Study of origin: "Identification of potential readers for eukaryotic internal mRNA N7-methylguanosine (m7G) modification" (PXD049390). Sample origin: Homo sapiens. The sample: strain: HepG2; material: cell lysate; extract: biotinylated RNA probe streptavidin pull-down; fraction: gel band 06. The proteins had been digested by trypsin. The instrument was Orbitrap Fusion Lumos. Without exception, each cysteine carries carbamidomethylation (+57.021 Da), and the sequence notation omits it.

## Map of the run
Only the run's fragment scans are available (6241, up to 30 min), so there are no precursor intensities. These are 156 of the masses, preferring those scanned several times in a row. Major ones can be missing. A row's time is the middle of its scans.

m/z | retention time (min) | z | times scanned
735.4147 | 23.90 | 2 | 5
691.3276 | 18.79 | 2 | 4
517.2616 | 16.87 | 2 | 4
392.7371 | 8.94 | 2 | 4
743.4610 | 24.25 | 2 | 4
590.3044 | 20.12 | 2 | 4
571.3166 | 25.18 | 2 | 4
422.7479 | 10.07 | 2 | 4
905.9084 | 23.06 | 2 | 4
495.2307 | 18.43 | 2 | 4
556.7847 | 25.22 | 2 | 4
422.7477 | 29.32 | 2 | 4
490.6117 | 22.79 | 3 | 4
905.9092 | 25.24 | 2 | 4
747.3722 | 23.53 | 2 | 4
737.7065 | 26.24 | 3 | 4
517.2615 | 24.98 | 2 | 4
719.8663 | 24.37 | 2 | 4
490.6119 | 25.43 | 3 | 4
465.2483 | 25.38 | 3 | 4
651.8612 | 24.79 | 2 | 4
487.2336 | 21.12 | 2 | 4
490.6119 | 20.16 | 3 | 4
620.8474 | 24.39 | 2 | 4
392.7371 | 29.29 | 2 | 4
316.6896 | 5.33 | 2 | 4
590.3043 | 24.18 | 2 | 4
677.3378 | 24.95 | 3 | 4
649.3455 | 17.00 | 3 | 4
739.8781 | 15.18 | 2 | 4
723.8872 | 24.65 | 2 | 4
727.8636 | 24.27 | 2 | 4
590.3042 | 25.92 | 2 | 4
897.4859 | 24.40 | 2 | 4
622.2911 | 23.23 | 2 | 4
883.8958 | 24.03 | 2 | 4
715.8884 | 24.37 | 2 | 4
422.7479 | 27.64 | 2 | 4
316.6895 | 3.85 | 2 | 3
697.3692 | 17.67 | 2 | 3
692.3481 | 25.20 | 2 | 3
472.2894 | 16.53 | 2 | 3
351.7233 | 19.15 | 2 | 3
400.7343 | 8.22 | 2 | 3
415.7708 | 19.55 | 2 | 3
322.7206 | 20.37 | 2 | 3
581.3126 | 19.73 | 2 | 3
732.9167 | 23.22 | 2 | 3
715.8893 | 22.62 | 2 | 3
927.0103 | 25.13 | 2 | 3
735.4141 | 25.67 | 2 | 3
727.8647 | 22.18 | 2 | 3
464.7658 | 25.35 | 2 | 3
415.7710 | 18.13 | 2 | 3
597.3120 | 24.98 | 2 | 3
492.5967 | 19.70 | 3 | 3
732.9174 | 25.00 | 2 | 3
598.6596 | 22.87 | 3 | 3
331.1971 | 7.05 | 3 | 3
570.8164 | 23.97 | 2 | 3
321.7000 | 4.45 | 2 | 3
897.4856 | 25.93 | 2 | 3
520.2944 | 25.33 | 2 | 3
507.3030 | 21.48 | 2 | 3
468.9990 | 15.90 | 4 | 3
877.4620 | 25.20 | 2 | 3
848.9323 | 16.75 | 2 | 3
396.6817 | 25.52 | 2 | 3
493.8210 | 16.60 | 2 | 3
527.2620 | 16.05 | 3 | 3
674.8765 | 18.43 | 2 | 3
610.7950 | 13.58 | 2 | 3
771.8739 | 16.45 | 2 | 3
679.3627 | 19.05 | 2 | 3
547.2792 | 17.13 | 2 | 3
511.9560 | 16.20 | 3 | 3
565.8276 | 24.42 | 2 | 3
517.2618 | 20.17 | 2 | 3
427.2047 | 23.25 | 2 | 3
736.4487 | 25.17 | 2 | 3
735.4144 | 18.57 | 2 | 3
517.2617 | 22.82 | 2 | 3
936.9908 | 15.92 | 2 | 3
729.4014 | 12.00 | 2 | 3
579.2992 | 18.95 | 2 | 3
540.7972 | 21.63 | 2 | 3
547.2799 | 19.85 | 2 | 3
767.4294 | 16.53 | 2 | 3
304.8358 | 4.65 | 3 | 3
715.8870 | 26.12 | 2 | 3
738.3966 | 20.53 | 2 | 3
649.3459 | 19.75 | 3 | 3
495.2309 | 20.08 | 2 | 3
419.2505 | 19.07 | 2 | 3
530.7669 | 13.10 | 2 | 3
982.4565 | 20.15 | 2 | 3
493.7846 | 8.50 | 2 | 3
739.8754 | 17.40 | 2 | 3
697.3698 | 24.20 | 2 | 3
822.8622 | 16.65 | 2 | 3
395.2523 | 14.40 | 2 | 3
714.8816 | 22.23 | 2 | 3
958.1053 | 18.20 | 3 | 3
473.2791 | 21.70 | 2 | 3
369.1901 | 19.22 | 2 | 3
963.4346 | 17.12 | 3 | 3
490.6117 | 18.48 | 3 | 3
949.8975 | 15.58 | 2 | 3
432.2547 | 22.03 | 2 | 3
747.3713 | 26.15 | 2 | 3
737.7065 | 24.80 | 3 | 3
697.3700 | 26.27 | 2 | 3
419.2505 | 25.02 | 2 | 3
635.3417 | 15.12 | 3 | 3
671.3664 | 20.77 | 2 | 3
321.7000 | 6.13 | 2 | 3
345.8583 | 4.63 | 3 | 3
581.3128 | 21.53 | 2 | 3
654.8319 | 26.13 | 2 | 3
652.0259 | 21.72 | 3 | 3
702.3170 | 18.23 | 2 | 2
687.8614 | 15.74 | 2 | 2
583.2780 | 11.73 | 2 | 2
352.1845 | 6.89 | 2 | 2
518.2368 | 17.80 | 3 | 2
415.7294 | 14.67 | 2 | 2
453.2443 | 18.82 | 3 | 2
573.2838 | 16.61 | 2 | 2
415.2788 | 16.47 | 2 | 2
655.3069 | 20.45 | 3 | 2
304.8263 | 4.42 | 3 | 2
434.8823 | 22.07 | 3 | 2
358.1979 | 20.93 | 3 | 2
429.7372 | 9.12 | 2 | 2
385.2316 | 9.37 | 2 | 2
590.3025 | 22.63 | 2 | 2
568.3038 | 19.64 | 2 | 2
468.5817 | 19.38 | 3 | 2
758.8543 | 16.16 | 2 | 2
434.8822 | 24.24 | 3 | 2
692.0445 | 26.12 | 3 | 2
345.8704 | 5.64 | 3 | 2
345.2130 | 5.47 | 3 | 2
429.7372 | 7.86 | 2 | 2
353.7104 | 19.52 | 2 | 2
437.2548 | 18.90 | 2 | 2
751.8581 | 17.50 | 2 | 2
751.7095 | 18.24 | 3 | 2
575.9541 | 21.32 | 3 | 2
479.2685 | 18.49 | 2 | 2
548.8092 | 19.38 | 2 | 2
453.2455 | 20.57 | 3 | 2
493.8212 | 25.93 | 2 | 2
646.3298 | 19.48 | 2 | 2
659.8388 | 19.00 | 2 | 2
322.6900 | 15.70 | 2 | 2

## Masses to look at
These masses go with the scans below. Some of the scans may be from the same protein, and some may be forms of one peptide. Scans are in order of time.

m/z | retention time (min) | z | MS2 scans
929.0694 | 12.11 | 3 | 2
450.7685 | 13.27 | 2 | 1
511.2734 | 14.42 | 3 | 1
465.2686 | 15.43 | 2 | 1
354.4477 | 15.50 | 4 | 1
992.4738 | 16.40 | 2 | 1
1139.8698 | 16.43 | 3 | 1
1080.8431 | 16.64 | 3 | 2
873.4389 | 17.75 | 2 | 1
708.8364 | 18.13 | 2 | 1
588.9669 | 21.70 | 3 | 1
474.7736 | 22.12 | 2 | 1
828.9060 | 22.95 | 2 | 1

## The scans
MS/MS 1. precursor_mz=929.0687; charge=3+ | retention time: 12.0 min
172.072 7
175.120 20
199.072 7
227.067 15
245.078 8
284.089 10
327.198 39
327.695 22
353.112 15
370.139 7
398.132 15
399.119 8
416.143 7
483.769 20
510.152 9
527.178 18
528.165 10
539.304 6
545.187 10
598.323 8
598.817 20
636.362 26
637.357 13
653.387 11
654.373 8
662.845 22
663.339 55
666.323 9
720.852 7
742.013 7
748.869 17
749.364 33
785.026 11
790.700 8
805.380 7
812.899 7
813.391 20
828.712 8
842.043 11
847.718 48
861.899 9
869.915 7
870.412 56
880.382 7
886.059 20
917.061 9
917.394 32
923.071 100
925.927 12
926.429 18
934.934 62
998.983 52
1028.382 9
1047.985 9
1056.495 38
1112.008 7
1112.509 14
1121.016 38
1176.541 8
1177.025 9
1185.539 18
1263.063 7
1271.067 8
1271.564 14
Ranked matches: {"EDGNEEDKENQGDETQ[Deamidated]GQQPPQRR": "low, 45%", "EDGNEEDKENQ[Deamidated]GDETQGQQPPQRR": "very low, 25%", "EDGNEEDKEN[Deamidated]QGDETQGQQPPQRR": "very low, 15%", "EDGNEEDKENQGDETQGQQ[Deamidated]PPQRR": "very low, 10%"}
Localization is not certain.
Protein: Y-box-binding protein 1 (YBX1, P67809)
Peak identities (first sequence):
172.072 7 GN internal
175.120 20 y1
199.072 7 ?
227.067 15 b2-H2O
245.078 8 b2
284.089 10 b3-H2O
327.198 39 y5²⁺
327.695 22 ?
353.112 15 ?
370.139 7 ?
398.132 15 b4-H2O
399.119 8 b4-NH3
416.143 7 b4
483.769 20 y8²⁺
510.152 9 ?
527.178 18 b5-H2O
528.165 10 b5-NH3
539.304 6 y4-NH3
545.187 10 b5
598.323 8 ?
598.817 20 y10²⁺
636.362 26 y5-NH3
637.357 13 ?
653.387 11 y5
654.373 8 ?
662.845 22 ?
663.339 55 y11²⁺
666.323 9 ?
720.852 7 y12²⁺
742.013 7 ?
748.869 17 ?
749.364 33 y13²⁺
785.026 11 ?
790.700 8 ?
805.380 7 ?
812.899 7 ?
813.391 20 y14²⁺
828.712 8 y21³⁺
842.043 11 ?
847.718 48 y22³⁺
861.899 9 y15-NH3²⁺
869.915 7 ?
870.412 56 y15²⁺
880.382 7 ?
886.059 20 y23³⁺
917.061 9 ?
917.394 32 ?
923.071 100 prec-H2O³⁺
925.927 12 y16-H2O²⁺
926.429 18 y16-NH3²⁺
934.934 62 y16²⁺
998.983 52 y17²⁺
1028.382 9 b9-H2O
1047.985 9 y18-NH3²⁺
1056.495 38 y18²⁺
1112.008 7 y19-H2O²⁺
1112.509 14 y19-NH3²⁺
1121.016 38 y19²⁺
1176.541 8 y20-H2O²⁺
1177.025 9 y20-NH3²⁺
1185.539 18 y20²⁺
1263.063 7 ?
1271.067 8 y22²⁺
1271.564 14 y22²⁺ 13C

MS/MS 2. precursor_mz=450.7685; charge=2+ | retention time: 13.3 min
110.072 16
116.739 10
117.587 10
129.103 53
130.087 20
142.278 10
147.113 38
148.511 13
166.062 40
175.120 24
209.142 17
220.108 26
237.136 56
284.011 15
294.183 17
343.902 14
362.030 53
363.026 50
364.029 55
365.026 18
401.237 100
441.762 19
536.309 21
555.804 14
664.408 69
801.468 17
Ranked matches: {"VHKELFK": "very high, 99%"}
Protein: MKI67 FHA domain-interacting nucleolar phosphoprotein (NIFK, Q9BYG3)
Peak identities:
110.072 16 H immonium
116.739 10 ?
117.587 10 ?
129.103 53 y1-H2O
130.087 20 y1-NH3
142.278 10 ?
147.113 38 y1
148.511 13 ?
166.062 40 ?
175.120 24 ?
209.142 17 a2
220.108 26 ?
237.136 56 b2
284.011 15 ?
294.183 17 y2
343.902 14 ?
362.030 53 ?
363.026 50 ?
364.029 55 ?
365.026 18 ?
401.237 100 y6²⁺
441.762 19 prec-H2O²⁺
536.309 21 y4
555.804 14 ?
664.408 69 y5
801.468 17 y6

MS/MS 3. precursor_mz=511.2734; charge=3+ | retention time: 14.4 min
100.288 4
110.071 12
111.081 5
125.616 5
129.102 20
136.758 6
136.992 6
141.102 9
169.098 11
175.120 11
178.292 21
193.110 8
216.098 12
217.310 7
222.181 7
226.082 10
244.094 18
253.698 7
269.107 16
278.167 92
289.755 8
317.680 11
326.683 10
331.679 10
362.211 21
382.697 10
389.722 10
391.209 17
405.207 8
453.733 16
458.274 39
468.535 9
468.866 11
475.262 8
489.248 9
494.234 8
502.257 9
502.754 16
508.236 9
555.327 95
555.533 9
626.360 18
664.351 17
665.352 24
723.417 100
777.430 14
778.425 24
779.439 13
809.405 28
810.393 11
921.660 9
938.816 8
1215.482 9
Ranked matches: {"HMKPSVEPAPPVSR": "high, 90%"}
Protein: Ribonuclease H1 (RNASEH1, O60930)
Peak identities:
100.288 4 ?
110.071 12 H immonium
111.081 5 ?
125.616 5 ?
129.102 20 ?
136.758 6 ?
136.992 6 ?
141.102 9 PA-CO internal
169.098 11 PA internal
175.120 11 y1
178.292 21 ?
193.110 8 ?
216.098 12 ?
217.310 7 ?
222.181 7 ?
226.082 10 ?
244.094 18 ?
253.698 7 ?
269.107 16 b2
278.167 92 y5²⁺
289.755 8 ?
317.680 11 ?
326.683 10 ?
331.679 10 b6-H2O²⁺
362.211 21 y7²⁺
382.697 10 ?
389.722 10 ?
391.209 17 ?
405.207 8 b7²⁺
453.733 16 b8²⁺
458.274 39 y4
468.535 9 ?
468.866 11 ?
475.262 8 ?
489.248 9 b9²⁺
494.234 8 ?
502.257 9 ?
502.754 16 ?
508.236 9 ?
555.327 95 y5
555.533 9 ?
626.360 18 y6
664.351 17 ?
665.352 24 ?
723.417 100 y7
777.430 14 ?
778.425 24 ?
779.439 13 ?
809.405 28 b7
810.393 11 ?
921.660 9 ?
938.816 8 ?
1215.482 9 ?

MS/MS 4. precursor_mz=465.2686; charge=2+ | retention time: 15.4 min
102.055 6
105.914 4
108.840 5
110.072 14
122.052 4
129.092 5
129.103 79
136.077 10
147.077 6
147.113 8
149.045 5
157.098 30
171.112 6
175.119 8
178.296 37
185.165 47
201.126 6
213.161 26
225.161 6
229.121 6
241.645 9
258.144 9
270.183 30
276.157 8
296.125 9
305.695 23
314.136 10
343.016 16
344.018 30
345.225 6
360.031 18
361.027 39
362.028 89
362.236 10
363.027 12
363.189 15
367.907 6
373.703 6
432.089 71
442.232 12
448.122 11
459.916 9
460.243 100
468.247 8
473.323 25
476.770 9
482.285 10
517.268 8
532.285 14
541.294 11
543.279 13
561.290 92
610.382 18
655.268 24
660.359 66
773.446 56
Ranked matches: {"GVIVTPSEK": "very high, 99%"}
Protein: Interleukin enhancer-binding factor 2 (ILF2, Q12905)
Peak identities:
102.055 6 E immonium
105.914 4 ?
108.840 5 ?
110.072 14 ?
122.052 4 ?
129.092 5 ?
129.103 79 a2
136.077 10 ?
147.077 6 ?
147.113 8 y1
149.045 5 ?
157.098 30 b2
171.112 6 ?
175.119 8 ?
178.296 37 ?
185.165 47 VI-CO internal
201.126 6 VT internal
213.161 26 VI internal
225.161 6 ?
229.121 6 ?
241.645 9 ?
258.144 9 y2-H2O
270.183 30 b3
276.157 8 y2
296.125 9 PSE-H2O internal
305.695 23 ?
314.136 10 PSE internal
343.016 16 ?
344.018 30 ?
345.225 6 ?
360.031 18 ?
361.027 39 ?
362.028 89 ?
362.236 10 ?
363.027 12 ?
363.189 15 y3
367.907 6 ?
373.703 6 ?
432.089 71 ?
442.232 12 y4-H2O
448.122 11 ?
459.916 9 ?
460.243 100 y4
468.247 8 ?
473.323 25 ?
476.770 9 ?
482.285 10 ?
517.268 8 ?
532.285 14 ?
541.294 11 ?
543.279 13 y5-H2O
561.290 92 y5
610.382 18 ?
655.268 24 ?
660.359 66 y6
773.446 56 y7

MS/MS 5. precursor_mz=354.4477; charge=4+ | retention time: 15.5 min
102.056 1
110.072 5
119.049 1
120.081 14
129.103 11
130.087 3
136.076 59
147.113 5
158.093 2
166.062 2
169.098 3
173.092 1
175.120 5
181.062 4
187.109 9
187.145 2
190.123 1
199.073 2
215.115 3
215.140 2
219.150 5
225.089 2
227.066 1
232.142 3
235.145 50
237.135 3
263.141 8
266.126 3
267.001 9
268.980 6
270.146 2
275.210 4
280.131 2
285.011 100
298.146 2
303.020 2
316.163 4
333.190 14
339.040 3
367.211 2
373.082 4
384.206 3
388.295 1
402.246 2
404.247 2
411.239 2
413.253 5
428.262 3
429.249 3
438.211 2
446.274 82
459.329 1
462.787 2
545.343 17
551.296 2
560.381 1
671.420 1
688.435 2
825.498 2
Ranked matches: {"EDVFVHQTAIKK": "high, 90%"}
Protein: Y-box-binding protein 1 (YBX1, P67809) (or a close relative)
Peak identities:
102.056 1 a1
110.072 5 H immonium
119.049 1 ?
120.081 14 F immonium
129.103 11 y1-H2O
130.087 3 y1-NH3
136.076 59 ?
147.113 5 y1
158.093 2 ?
166.062 2 ?
169.098 3 ?
173.092 1 ?
175.120 5 ?
181.062 4 ?
187.109 9 ?
187.145 2 ?
190.123 1 ?
199.073 2 ?
215.115 3 ?
215.140 2 ?
219.150 5 ?
225.089 2 ?
227.066 1 b2-H2O
232.142 3 ?
235.145 50 ?
237.135 3 ?
263.141 8 ?
266.126 3 ?
267.001 9 ?
268.980 6 ?
270.146 2 ?
275.210 4 y2
280.131 2 ?
285.011 100 ?
298.146 2 ?
303.020 2 ?
316.163 4 ?
333.190 14 ?
339.040 3 ?
367.211 2 ?
373.082 4 ?
384.206 3 ?
388.295 1 y3
402.246 2 ?
404.247 2 y7-H2O²⁺
411.239 2 ?
413.253 5 y7²⁺
428.262 3 ?
429.249 3 y11³⁺
438.211 2 ?
446.274 82 ?
459.329 1 y4
462.787 2 y8²⁺
545.343 17 ?
551.296 2 ?
560.381 1 y5
671.420 1 ?
688.435 2 y6
825.498 2 y7

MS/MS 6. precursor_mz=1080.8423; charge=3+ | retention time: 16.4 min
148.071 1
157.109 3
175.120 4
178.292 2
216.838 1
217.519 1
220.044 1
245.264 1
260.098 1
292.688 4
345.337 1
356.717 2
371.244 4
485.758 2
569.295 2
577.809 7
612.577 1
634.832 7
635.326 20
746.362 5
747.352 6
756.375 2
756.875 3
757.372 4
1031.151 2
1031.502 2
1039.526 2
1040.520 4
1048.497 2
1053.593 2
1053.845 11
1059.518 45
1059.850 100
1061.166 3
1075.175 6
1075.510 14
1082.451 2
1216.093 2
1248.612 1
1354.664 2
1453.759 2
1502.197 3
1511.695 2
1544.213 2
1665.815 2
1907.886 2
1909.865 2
Ranked matches: {"RPQ[Deamidated]YSNPPVQGEVM[Oxidation]EGADNQGAGEQGRPVR": "very low, 30%", "RPQYSN[Deamidated]PPVQGEVM[Oxidation]EGADNQGAGEQGRPVR": "very low, 30%", "RPQYSNPPVQ[Deamidated]GEVM[Oxidation]EGADNQGAGEQGRPVR": "very low, 15%", "RPQYSNPPVQGEVM[Oxidation]EGADN[Deamidated]QGAGEQGRPVR": "very low, 5%"}
Localization is not certain.
Protein: Y-box-binding protein 1 (YBX1, P67809), if the peptide is right
Peak identities (first sequence):
148.071 1 ?
157.109 3 y1-H2O
175.120 4 y1
178.292 2 ?
216.838 1 ?
217.519 1 ?
220.044 1 ?
245.264 1 ?
260.098 1 ?
292.688 4 y5²⁺
345.337 1 ?
356.717 2 y6²⁺
371.244 4 y3
485.758 2 ?
569.295 2 y11-NH3²⁺
577.809 7 y11²⁺
612.577 1 ?
634.832 7 y12²⁺
635.326 20 ?
746.362 5 ?
747.352 6 b6
756.375 2 y15²⁺
756.875 3 y15²⁺ 13C
757.372 4 y15²⁺ 13C2
1031.151 2 ?
1031.502 2 ?
1039.526 2 ?
1040.520 4 b9
1048.497 2 ?
1053.593 2 ?
1053.845 11 ?
1059.518 45 prec-CH4SO³⁺
1059.850 100 prec-CH4SO³⁺ 13C
1061.166 3 ?
1075.175 6 prec-NH3³⁺
1075.510 14 prec-NH3³⁺ 13C
1082.451 2 ?
1216.093 2 ?
1248.612 1 ?
1354.664 2 b12
1453.759 2 ?
1502.197 3 ?
1511.695 2 ?
1544.213 2 ?
1665.815 2 ?
1907.886 2 ?
1909.865 2 ?

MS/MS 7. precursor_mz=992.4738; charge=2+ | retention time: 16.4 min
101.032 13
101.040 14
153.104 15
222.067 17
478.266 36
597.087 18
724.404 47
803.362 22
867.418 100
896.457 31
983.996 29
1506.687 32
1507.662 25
Ranked matches: {"LREPLDGDGHESAEPYAK": "low, 60%"}
Protein: Ribonuclease H1 (RNASEH1, O60930), if the peptide is right
Peak identities:
101.032 13 ?
101.040 14 ?
153.104 15 ?
222.067 17 ?
478.266 36 y4
597.087 18 ?
724.404 47 b6
803.362 22 ?
867.418 100 ?
896.457 31 b8
983.996 29 ?
1506.687 32 b14
1507.662 25 ?

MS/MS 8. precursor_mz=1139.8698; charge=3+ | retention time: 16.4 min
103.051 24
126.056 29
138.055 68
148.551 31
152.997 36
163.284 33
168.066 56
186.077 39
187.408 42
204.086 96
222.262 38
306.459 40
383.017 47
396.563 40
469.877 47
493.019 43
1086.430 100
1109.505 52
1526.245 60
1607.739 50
Ranked matches: unidentified

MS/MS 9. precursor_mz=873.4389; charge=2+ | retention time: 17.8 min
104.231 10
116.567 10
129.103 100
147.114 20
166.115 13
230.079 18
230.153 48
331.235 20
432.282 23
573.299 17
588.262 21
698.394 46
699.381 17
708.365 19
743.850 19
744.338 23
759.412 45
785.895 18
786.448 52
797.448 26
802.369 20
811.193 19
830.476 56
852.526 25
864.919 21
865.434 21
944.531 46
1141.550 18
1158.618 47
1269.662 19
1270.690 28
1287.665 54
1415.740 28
Ranked matches: {"NDTKEDVFVHQ[Deamidated]TAIK": "high, 95%"}
Protein: Y-box-binding protein 1 (YBX1, P67809) (or a close relative)
Peak identities:
104.231 10 ?
116.567 10 ?
129.103 100 y1-H2O
147.114 20 y1
166.115 13 ?
230.079 18 b2
230.153 48 TK internal
331.235 20 y3
432.282 23 y4
573.299 17 ?
588.262 21 b5
698.394 46 y6
699.381 17 y12-H2O²⁺
708.365 19 ?
743.850 19 b13²⁺
744.338 23 ?
759.412 45 ?
785.895 18 ?
786.448 52 ?
797.448 26 y7
802.369 20 b7
811.193 19 ?
830.476 56 ?
852.526 25 ?
864.919 21 prec-NH3²⁺
865.434 21 ?
944.531 46 y8
1141.550 18 ?
1158.618 47 y10
1269.662 19 y11-H2O
1270.690 28 ?
1287.665 54 y11
1415.740 28 y12

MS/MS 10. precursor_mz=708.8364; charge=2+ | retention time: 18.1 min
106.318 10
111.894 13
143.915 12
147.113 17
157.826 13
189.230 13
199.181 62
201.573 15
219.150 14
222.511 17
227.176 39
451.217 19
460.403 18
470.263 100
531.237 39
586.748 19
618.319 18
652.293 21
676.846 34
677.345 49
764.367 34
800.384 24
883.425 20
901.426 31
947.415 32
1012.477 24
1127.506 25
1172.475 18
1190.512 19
Ranked matches: {"LLECHFM[Oxidation]PPEK": "very high, 99%"}
Protein: MKI67 FHA domain-interacting nucleolar phosphoprotein (NIFK, Q9BYG3)
Peak identities:
106.318 10 ?
111.894 13 ?
143.915 12 ?
147.113 17 y1
157.826 13 ?
189.230 13 ?
199.181 62 a2
201.573 15 ?
219.150 14 ?
222.511 17 ?
227.176 39 b2
451.217 19 y7²⁺
460.403 18 ?
470.263 100 y4
531.237 39 y8²⁺
586.748 19 y9-H2O²⁺
618.319 18 ?
652.293 21 y10²⁺
676.846 34 ?
677.345 49 ?
764.367 34 y6
800.384 24 b6
883.425 20 ?
901.426 31 y7
947.415 32 b7
1012.477 24 ?
1127.506 25 ?
1172.475 18 ?
1190.512 19 ?

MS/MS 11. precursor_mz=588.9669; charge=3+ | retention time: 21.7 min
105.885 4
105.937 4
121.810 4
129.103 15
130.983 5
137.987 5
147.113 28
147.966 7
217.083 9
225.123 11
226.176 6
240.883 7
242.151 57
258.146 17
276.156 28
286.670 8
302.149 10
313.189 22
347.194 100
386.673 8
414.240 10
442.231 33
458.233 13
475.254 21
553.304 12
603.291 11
Ranked matches: no confident match

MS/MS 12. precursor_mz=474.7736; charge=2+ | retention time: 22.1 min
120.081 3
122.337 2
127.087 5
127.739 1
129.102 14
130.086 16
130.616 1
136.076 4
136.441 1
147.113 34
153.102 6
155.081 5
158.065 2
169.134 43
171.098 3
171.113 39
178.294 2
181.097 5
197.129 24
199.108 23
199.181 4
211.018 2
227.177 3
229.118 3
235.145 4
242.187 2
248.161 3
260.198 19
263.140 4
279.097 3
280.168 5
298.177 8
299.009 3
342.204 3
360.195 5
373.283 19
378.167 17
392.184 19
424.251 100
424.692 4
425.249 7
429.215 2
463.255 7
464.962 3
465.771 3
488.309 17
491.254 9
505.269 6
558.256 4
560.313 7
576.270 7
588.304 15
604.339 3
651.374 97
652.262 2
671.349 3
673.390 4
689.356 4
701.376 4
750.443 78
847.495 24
Ranked matches: {"TPVYDLLK": "very high, 99%"}
Protein: RISC-loading complex subunit TARBP2 (TARBP2, Q15633)
Peak identities:
120.081 3 ?
122.337 2 ?
127.087 5 ?
127.739 1 ?
129.102 14 y1-H2O
130.086 16 y1-NH3
130.616 1 ?
136.076 4 Y immonium
136.441 1 ?
147.113 34 y1
153.102 6 ?
155.081 5 ?
158.065 2 ?
169.134 43 PV-CO internal
171.098 3 ?
171.113 39 a2
178.294 2 ?
181.097 5 b2-H2O
197.129 24 PV internal
199.108 23 b2
199.181 4 LL-CO internal
211.018 2 ?
227.177 3 LL internal
229.118 3 DL internal
235.145 4 VY-CO internal
242.187 2 y2-H2O
248.161 3 ?
260.198 19 y2
263.140 4 VY internal
279.097 3 YD internal
280.168 5 b3-H2O
298.177 8 b3
299.009 3 ?
342.204 3 DLL internal
360.195 5 PVY internal
373.283 19 y3
378.167 17 VYD internal
392.184 19 YDL internal
424.251 100 y7²⁺
424.692 4 ?
425.249 7 ?
429.215 2 ?
463.255 7 ?
464.962 3 ?
465.771 3 prec-H2O²⁺
488.309 17 y4
491.254 9 VYDL internal
505.269 6 YDLL internal
558.256 4 b5-H2O
560.313 7 ?
576.270 7 b5
588.304 15 PVYDL internal
604.339 3 ?
651.374 97 y5
652.262 2 ?
671.349 3 b6-H2O
673.390 4 ?
689.356 4 b6
701.376 4 ?
750.443 78 y6
847.495 24 y7

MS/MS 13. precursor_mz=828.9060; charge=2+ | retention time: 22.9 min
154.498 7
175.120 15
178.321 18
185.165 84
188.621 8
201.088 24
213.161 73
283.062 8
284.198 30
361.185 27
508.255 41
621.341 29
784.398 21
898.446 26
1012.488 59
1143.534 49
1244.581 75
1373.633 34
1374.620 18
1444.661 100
Ranked matches: {"IVAETMNNYLFGER": "very high, 99%"}
Protein: MKI67 FHA domain-interacting nucleolar phosphoprotein (NIFK, Q9BYG3)
Peak identities:
154.498 7 ?
175.120 15 y1
178.321 18 ?
185.165 84 a2
188.621 8 ?
201.088 24 AE internal
213.161 73 b2
283.062 8 ?
284.198 30 b3
361.185 27 y3
508.255 41 y4
621.341 29 y5
784.398 21 y6
898.446 26 y7
1012.488 59 y8
1143.534 49 y9
1244.581 75 y10
1373.633 34 y11
1374.620 18 ?
1444.661 100 y12

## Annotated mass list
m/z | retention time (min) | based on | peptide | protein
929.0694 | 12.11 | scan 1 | EDGNEEDKENQGDETQ[Deamidated]GQQPPQRR (site uncertain) | YBX1
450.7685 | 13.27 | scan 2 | VHKELFK | NIFK
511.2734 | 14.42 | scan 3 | HMKPSVEPAPPVSR | RNASEH1
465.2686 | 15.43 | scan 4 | GVIVTPSEK | ILF2
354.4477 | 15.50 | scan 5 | EDVFVHQTAIKK | YBX1 (or a close relative)
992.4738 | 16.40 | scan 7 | LREPLDGDGHESAEPYAK (uncertain) | RNASEH1, if the peptide is right
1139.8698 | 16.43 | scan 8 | unknown | -
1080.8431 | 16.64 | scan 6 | RPQ[Deamidated]YSNPPVQGEVM[Oxidation]EGADNQGAGEQGRPVR (only a guess) | YBX1, if the peptide is right
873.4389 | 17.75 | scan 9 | NDTKEDVFVHQ[Deamidated]TAIK | YBX1 (or a close relative)
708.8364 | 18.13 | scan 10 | LLECHFM[Oxidation]PPEK | NIFK
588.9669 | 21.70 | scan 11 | unknown | -
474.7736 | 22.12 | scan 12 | TPVYDLLK | TARBP2
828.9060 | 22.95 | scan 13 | IVAETMNNYLFGER | NIFK

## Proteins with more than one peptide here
- Scans 1, 5 and 9: 3 peptides of Y-box-binding protein 1 (YBX1, P67809). These scans cover residues 78-93 and 257-280 of its 324 residues. 2 of the peptides could also come from a close relative. Scan 6 may belong here too.
- Scans 2, 10 and 13: 3 peptides of MKI67 FHA domain-interacting nucleolar phosphoprotein (NIFK, Q9BYG3). These scans cover residues 101-132 of its 293 residues.